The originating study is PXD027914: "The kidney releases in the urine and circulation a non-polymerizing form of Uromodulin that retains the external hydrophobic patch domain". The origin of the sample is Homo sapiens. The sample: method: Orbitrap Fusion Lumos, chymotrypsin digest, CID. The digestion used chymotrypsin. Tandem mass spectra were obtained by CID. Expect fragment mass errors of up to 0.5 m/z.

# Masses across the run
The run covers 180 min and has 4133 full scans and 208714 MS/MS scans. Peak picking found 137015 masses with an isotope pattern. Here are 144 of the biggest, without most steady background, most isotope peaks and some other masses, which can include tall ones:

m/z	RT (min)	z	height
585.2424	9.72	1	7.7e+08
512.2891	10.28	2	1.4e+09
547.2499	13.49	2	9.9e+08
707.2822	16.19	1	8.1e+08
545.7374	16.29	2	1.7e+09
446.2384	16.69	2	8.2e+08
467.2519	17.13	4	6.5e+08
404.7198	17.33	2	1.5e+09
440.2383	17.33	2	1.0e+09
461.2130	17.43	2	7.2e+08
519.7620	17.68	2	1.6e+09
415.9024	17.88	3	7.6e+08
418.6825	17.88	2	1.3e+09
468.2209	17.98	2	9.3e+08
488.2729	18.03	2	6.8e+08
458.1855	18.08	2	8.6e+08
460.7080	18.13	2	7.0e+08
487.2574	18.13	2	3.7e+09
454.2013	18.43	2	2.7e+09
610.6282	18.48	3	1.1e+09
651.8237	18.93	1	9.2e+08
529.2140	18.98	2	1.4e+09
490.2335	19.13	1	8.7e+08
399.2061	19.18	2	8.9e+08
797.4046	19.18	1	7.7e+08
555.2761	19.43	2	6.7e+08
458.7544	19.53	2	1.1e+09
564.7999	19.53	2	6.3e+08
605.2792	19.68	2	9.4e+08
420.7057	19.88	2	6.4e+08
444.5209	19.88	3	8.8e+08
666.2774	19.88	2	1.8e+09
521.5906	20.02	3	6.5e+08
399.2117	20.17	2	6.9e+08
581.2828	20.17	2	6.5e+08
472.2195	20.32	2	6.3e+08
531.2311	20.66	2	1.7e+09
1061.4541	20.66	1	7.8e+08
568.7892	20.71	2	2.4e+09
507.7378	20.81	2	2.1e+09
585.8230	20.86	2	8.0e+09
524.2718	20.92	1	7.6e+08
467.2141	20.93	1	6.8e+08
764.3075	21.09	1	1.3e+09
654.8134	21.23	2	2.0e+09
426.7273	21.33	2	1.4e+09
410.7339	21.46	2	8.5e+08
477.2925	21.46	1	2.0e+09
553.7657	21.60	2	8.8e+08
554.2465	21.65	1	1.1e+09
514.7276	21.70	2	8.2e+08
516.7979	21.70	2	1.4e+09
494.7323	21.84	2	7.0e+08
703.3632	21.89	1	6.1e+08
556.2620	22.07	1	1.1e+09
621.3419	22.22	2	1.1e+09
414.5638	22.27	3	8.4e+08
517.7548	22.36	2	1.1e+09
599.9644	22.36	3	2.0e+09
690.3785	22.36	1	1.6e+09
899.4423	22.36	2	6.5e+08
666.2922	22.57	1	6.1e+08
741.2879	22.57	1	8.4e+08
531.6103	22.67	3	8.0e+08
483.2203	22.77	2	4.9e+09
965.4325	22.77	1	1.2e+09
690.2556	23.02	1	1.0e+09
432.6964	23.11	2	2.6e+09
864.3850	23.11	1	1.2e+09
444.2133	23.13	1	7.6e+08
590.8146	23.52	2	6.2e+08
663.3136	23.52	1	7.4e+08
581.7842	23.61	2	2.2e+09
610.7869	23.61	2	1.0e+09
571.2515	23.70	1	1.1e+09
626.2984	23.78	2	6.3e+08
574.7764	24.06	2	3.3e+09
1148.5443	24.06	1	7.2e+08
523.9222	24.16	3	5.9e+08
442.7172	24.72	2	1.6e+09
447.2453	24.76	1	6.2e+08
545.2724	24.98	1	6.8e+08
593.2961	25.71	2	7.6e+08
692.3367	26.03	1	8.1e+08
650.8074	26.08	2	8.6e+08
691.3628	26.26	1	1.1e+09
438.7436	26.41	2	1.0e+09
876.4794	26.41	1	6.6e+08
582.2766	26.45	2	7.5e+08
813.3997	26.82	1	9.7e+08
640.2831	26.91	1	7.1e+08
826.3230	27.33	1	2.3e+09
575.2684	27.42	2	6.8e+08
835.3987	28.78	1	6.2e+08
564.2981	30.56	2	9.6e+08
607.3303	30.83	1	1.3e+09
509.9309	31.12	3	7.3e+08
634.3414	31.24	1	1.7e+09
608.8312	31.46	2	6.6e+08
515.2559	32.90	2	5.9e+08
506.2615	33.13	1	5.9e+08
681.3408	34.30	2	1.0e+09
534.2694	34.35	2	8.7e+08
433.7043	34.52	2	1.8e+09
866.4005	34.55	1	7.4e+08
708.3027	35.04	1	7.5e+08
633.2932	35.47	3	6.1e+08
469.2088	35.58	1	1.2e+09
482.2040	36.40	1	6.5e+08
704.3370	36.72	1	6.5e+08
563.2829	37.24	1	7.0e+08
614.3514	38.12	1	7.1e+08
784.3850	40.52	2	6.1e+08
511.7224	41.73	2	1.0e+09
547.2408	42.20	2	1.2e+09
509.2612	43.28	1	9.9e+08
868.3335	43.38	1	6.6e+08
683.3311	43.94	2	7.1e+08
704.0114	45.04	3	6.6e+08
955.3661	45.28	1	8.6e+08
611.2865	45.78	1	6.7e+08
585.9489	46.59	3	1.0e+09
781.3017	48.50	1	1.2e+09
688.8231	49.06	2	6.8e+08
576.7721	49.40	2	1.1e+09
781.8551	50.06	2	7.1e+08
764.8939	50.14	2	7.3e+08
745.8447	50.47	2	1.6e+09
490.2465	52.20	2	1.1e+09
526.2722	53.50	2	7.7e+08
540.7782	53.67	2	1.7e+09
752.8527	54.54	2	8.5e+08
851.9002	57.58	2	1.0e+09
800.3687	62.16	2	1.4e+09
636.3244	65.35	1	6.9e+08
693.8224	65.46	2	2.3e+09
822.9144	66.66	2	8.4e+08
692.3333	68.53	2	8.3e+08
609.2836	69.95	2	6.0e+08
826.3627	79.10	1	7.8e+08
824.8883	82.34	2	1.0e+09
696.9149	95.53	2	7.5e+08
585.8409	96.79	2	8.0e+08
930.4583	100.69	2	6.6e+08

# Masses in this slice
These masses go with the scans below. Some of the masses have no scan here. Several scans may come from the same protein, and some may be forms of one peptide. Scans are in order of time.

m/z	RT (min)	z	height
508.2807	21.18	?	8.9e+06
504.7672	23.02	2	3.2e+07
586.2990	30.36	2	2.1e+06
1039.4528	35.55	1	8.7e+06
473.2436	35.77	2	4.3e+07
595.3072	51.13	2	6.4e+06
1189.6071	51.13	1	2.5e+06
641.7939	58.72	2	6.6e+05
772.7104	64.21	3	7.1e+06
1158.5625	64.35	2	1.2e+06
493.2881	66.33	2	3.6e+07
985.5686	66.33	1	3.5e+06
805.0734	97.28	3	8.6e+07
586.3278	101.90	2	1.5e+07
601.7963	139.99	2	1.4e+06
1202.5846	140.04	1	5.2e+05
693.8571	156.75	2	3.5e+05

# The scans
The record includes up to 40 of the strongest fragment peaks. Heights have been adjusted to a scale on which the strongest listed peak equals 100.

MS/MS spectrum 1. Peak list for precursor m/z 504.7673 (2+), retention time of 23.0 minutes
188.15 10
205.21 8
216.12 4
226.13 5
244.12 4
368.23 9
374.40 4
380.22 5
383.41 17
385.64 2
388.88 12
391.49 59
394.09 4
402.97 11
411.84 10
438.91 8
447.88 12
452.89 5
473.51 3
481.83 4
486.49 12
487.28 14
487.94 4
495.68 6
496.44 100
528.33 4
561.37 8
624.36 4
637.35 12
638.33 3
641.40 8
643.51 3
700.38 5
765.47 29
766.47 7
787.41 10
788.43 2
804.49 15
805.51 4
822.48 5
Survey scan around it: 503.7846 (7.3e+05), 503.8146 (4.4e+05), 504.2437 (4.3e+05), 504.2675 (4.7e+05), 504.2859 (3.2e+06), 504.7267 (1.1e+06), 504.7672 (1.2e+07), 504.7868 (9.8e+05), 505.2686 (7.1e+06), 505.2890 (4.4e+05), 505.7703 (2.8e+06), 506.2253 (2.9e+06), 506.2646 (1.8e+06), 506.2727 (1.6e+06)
Matched peaks: y1-NH3 (188.15), y1 (205.21), a2 (216.12), b2-H2O (226.13), b2 (244.12), y2 (368.23), y5²⁺ (383.41), b6²⁺ (402.97), y6-H2O²⁺ (438.91), y6²⁺ (447.88), b4 (528.33), b5-NH3 (624.36), y4 (637.35), y4+i (638.33), b5 (641.40), y5 (765.47), y5+i (766.47), b6-NH3 (787.41), b6-NH3+i (788.43), b6 (804.49), b6+i (805.51)
Leading candidate: NEKRIYW
Assignment confidence: 0.99

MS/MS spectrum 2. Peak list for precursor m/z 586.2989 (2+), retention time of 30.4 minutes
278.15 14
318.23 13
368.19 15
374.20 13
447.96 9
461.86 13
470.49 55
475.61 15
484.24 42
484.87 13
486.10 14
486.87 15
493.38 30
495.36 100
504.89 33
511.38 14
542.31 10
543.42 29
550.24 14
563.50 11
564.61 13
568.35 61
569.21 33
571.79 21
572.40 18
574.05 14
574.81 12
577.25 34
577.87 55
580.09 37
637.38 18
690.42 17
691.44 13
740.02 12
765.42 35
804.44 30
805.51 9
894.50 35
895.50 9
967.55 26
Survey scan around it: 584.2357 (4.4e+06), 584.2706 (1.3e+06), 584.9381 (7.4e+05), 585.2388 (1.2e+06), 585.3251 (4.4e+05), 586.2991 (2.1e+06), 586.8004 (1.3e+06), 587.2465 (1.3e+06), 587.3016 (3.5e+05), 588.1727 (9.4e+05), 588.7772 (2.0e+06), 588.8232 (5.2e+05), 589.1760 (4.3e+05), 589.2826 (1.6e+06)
Relative to scan 1, this peptide measures about 163.06 Da heavier. Shared peaks include that scan's y2, y4, y5 and y6²⁺. Shifted by that mass, divided by the ion's charge: that scan's b5 to 804.44 (b6 here), b6 to 967.55 (b7 here), b6²⁺ to 484.24 (b7²⁺ here).
Matched peaks: b2 (278.15), y2 (368.19), y6²⁺ (447.96), b7²⁺ (484.24), y7²⁺ (504.89), precursor-H2O²⁺ (577.25), y4 (637.38), y5 (765.42), b6 (804.44), b6+i (805.51), y6 (894.50), y6+i (895.50), b7 (967.55)
Leading candidate: YNEKRIYW
Assignment confidence: 0.99

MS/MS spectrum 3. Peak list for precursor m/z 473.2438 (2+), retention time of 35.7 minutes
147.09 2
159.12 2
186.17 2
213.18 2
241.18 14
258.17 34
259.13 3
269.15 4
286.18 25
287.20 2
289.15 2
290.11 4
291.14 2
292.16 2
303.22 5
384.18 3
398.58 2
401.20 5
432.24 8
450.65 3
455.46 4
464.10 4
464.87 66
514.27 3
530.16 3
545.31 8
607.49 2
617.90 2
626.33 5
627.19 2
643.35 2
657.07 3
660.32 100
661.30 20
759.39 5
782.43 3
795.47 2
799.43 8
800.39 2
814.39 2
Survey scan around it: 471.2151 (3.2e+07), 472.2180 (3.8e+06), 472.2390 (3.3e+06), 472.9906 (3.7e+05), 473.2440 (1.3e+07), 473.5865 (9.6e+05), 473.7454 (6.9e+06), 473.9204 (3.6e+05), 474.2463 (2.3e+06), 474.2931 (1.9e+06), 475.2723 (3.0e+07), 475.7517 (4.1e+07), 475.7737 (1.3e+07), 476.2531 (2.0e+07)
Matched peaks: y1 (147.09), a2 (258.17), b2-NH3 (269.15), b2 (286.18), y2 (303.22), b3-NH3 (384.18), b3 (401.20), y3 (432.24), b4 (514.27), y4 (545.31), y5 (660.32), y5+i (661.30), y6 (759.39), b6-NH3 (782.43), b6 (799.43), b6+i (800.39)
Leading candidate: WVDLERQ
Assignment confidence: 0.99

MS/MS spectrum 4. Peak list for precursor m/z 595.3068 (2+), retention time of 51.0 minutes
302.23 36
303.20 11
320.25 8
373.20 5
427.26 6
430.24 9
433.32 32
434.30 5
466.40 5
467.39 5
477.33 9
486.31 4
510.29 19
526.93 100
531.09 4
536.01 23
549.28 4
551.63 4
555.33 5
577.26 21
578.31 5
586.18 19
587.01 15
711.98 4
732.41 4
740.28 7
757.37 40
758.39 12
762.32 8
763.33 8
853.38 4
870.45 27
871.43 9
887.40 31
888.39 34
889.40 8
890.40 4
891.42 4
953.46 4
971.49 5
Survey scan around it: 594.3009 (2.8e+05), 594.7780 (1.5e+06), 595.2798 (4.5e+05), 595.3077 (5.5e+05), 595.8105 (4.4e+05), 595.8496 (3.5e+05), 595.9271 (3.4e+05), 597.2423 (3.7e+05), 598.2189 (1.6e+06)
Matched peaks: a3 (302.23), y3 (320.25), a4 (430.24), y4 (433.32), y4+i (434.30), precursor-H2O²⁺ (586.18), y7 (732.41), b7-NH3 (740.28), b7 (757.37), b7+i (758.39), b8-NH3 (853.38), b8 (870.45), b8+i (871.43), b9-H2O (953.46)
Leading candidate: SNQQEGIITVT
Assignment confidence: 0.99

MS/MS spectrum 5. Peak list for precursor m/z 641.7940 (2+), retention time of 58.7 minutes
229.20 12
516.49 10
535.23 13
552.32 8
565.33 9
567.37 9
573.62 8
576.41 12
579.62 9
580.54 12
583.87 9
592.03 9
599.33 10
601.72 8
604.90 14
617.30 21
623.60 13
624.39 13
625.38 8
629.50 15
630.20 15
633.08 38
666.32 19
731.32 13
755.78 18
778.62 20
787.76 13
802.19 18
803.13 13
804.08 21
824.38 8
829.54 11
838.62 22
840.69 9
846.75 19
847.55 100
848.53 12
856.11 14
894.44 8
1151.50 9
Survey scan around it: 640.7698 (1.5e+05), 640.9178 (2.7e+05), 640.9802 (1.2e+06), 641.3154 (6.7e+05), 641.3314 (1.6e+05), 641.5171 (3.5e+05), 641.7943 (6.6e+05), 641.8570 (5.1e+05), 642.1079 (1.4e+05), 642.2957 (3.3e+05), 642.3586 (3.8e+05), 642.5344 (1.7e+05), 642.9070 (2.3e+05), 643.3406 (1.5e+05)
Matched peaks: b2 (229.20), y4-NH3 (535.23), y4 (552.32), b6-H2O (599.33), b6 (617.30), precursor-H2O²⁺ (633.08), y5 (666.32), b7 (731.32), y7 (824.38), b8 (894.44), b10 (1151.50)
Leading candidate: IDTEGTNYEQL
Assignment confidence: 0.99

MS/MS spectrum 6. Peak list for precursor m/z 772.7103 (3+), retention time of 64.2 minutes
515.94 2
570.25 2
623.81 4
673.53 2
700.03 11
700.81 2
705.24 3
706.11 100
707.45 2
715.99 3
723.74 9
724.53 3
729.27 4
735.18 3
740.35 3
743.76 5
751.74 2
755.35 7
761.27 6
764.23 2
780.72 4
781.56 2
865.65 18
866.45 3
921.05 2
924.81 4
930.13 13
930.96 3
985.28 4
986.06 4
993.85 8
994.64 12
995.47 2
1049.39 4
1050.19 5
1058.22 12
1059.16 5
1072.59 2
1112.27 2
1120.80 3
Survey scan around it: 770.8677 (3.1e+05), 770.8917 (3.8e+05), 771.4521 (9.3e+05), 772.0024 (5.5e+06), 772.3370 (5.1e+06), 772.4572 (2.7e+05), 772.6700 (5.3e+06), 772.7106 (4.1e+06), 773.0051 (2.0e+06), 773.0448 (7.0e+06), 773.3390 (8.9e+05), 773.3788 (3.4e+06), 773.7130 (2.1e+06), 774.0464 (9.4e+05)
Matched peaks: y11²⁺ (623.81), y12²⁺ (673.53), y19-H2O³⁺ or y19-NH3³⁺ (700.03), y19³⁺ (706.11), y13²⁺ (723.74), b7-NH3 (740.35), y7 (755.35), y16²⁺ (865.65), y17²⁺ (930.13), y18²⁺ (993.85), y19²⁺ (1058.22)
Leading candidate: SNQQEGIITVTDM(ox)KGN(deam)NSHIL
Assignment confidence: 0.50
Other contenders: SNQQEGIITVTDM(ox)KGNN(deam)SHIL, probability 0.45

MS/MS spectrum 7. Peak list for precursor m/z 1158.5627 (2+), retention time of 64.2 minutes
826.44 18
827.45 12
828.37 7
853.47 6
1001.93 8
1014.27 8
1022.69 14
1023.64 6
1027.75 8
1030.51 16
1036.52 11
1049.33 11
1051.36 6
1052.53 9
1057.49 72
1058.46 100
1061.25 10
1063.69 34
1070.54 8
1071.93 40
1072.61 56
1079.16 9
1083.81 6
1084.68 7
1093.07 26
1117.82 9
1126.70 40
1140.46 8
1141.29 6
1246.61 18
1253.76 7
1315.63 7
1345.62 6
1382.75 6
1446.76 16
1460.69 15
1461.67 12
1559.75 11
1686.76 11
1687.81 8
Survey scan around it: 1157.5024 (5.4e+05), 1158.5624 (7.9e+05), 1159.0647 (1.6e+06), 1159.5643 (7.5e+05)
Matched peaks: b8-NH3 (853.47), y9 (1030.51), b19²⁺ (1036.52), b10-H2O (1052.53), y19²⁺ (1058.46), b10 (1070.54), b20²⁺ (1093.07), y11 (1246.61), y12 (1345.62), y13 (1446.76), y14 (1559.75)
Leading candidate: SNQQEGIITVTDM(ox)KGNN(deam)SHIL
Assignment confidence: 0.50
Other contenders: SNQQEGIITVTDM(ox)KGN(deam)NSHIL, probability 0.35; other, probability 0.15

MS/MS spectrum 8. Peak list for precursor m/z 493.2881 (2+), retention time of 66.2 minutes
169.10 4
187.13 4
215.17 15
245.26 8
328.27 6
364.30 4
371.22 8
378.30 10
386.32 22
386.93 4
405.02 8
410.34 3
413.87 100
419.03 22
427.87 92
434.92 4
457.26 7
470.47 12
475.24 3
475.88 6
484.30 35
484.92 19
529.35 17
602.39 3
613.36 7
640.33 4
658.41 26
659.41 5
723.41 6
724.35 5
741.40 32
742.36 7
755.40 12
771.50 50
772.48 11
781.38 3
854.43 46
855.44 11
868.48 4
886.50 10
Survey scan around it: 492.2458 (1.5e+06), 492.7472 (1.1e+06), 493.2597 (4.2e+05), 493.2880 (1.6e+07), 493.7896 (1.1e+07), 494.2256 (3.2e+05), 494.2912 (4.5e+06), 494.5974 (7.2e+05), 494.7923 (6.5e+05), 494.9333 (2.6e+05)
Matched peaks: a2 (187.13), b2 (215.17), y2 (245.26), b3 (328.27), b6²⁺ (371.22), y6²⁺ (386.32), b7²⁺ (427.87), y7-H2O²⁺ (434.92), b4 (457.26), precursor-H2O²⁺ (484.30), y4 (529.35), b5 (613.36), y5-H2O (640.33), y5 (658.41), y5+i (659.41), b6-H2O (723.41), b6 (741.40), b6+i (742.36), y6 (771.50), y6+i (772.48), b7 (854.43), b7+i (855.44), y7-H2O (868.48), y7 (886.50)
Leading candidate: VDLERQLL
Assignment confidence: 0.99

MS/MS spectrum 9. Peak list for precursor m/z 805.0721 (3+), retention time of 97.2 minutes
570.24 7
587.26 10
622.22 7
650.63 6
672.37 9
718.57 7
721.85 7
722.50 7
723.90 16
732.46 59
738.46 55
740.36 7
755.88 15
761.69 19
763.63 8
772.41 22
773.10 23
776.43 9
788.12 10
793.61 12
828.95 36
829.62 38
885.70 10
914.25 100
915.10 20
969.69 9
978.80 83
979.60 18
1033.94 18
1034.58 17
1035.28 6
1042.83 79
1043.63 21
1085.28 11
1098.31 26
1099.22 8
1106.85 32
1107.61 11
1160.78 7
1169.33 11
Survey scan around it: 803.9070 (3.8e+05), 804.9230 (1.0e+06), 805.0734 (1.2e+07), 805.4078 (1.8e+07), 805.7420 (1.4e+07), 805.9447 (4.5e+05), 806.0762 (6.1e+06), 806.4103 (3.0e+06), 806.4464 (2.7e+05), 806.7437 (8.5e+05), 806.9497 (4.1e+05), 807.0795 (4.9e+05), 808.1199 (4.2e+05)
Matched peaks: b5-NH3 (570.24), b5 (587.26), y11²⁺ (622.22), y12²⁺ (672.37), y13²⁺ (721.85), b20³⁺ (723.90), y20³⁺ (738.46), b7-NH3 (740.36), b21³⁺ (761.69), y14²⁺ (772.41), y21³⁺ (776.43), y15²⁺ (828.95), y16²⁺ (885.70), y17²⁺ (914.25), y18-H2O²⁺ (969.69), y18²⁺ (978.80), y19²⁺ (1042.83), b20²⁺ (1085.28), y20²⁺ (1106.85)
Leading candidate: SNQQEGIITVTDMKGNN(deam)SHILL
Assignment confidence: 0.50
Other contenders: SNQQEGIITVTDMKGN(deam)NSHILL, probability 0.45

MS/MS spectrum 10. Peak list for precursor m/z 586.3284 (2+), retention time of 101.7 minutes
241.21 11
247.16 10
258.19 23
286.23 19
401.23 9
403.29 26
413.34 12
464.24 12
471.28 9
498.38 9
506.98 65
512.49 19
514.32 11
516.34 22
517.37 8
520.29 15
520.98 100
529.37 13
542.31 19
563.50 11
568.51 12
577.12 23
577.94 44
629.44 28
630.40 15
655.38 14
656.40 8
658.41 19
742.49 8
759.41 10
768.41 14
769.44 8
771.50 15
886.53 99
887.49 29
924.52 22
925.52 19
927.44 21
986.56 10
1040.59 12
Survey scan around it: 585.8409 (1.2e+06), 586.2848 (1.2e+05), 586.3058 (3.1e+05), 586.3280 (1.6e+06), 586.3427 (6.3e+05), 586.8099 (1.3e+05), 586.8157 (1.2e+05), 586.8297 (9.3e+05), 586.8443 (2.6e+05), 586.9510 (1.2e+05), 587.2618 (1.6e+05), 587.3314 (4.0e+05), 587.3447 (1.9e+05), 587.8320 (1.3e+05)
Relative to scan 8, the neutral mass is about 186.08 Da heavier. The peaks in common include scan 8's y4, y5, y6 and y7. Shifted by that mass, divided by the ion's charge: scan 8's b2 to 401.23 (b3 here), b3 to 514.32 (b4 here), b6 to 927.44 (b7 here), b6²⁺ to 464.24 (b7²⁺ here), b7 to 1040.59 (b8 here).
Matched peaks: a2 (258.19), b2 (286.23), b3 (401.23), b7²⁺ (464.24), b4 (514.32), b8²⁺ (520.98), y4 (529.37), y5 (658.41), y6 (771.50), y7 (886.53), y7+i (887.49), b7 (927.44), b8 (1040.59)
Leading candidate: WVDLERQLL
Assignment confidence: 0.99

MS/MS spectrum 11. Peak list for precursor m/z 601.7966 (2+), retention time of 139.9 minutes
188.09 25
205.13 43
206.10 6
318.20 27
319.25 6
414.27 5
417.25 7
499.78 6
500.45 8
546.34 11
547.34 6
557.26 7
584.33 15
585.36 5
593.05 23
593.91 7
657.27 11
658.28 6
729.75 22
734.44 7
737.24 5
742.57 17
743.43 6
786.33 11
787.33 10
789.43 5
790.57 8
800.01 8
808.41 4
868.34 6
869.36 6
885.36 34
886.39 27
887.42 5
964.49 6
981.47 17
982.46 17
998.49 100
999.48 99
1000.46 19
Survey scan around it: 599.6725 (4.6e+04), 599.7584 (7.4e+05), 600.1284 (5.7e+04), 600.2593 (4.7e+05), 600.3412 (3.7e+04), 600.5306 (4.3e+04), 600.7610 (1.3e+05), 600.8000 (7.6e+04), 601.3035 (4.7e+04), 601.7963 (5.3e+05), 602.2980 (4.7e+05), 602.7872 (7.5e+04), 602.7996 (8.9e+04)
Matched peaks: y1-NH3 (188.09), y1 (205.13), y2 (318.20), b3 (414.27), y3 (417.25), y4 (546.34), precursor-H2O²⁺ (593.05), b5 (657.27), b5+i (658.28), b6 (786.33), y6 (789.43), b7-NH3 (868.34), b7 (885.36), b8-NH3 (981.47), b8 (998.49)
Leading candidate: NWINEEVIW
Assignment confidence: 0.99

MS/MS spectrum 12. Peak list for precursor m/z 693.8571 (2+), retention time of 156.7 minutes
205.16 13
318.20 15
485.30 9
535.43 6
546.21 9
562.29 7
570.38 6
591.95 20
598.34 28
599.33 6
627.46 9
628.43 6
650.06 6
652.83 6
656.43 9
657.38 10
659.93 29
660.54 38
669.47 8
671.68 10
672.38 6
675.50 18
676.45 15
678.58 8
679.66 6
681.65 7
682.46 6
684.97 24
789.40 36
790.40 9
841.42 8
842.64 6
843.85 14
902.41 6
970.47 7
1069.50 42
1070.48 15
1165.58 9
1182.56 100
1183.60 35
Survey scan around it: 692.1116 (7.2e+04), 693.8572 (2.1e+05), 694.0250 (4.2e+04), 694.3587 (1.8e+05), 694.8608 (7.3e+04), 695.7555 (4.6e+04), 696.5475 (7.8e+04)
Against scan 11, this peptide measures about 184.12 Da heavier. The peaks in common include scan 11's y1, y2, y4 and y6. Shifted by that mass: scan 11's b3 to 598.34 (b5 here), b5 to 841.42 (b7 here), b6 to 970.47 (b8 here), b7 to 1069.50 (b9 here), b8 to 1182.56 (b10 here).
Matched peaks: y1 (205.16), y2 (318.20), b4 (485.30), y4 (546.21), a5 (570.38), b5 (598.34), b5+i (599.33), y5-H2O (657.38), y5 (675.50), precursor-H2O²⁺ (684.97), y6 (789.40), y6+i (790.40), b7 (841.42), y7 (902.41), b8 (970.47), b9 (1069.50), b9+i (1070.48), b10-NH3 (1165.58), b10 (1182.56), b10+i (1183.60)
Leading candidate: AINWINEEVIW
Assignment confidence: 0.99

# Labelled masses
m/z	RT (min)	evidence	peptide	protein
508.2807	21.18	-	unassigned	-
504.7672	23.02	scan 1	NEKRIYW	EGF
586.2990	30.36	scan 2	YNEKRIYW	EGF
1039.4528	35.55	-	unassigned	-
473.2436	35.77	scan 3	WVDLERQ	EGF
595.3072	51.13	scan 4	SNQQEGIITVT	EGF
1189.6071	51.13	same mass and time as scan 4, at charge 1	SNQQEGIITVT	EGF
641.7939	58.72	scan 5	IDTEGTNYEQL	EGF
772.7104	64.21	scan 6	SNQQEGIITVTDM(ox)KGN(deam)NSHIL (site uncertain)	EGF
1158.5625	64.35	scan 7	SNQQEGIITVTDM(ox)KGNN(deam)SHIL (site uncertain)	EGF
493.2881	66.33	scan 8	VDLERQLL	EGF
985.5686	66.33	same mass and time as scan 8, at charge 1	VDLERQLL	EGF
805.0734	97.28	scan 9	SNQQEGIITVTDMKGNN(deam)SHILL (site uncertain)	EGF
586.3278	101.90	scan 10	WVDLERQLL	EGF
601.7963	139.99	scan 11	NWINEEVIW	EGF
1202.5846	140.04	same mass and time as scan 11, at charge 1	NWINEEVIW	EGF
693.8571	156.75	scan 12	AINWINEEVIW	EGF

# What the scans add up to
- Scans 1, 2, 3, 4, 5, 6, 7, 8, 9, 10, 11 and 12: 11 peptides of Pro-epidermal growth factor (EGF, P01133). These scans cover residues 59-69, 83-98 and 122-154 of its 1207 residues.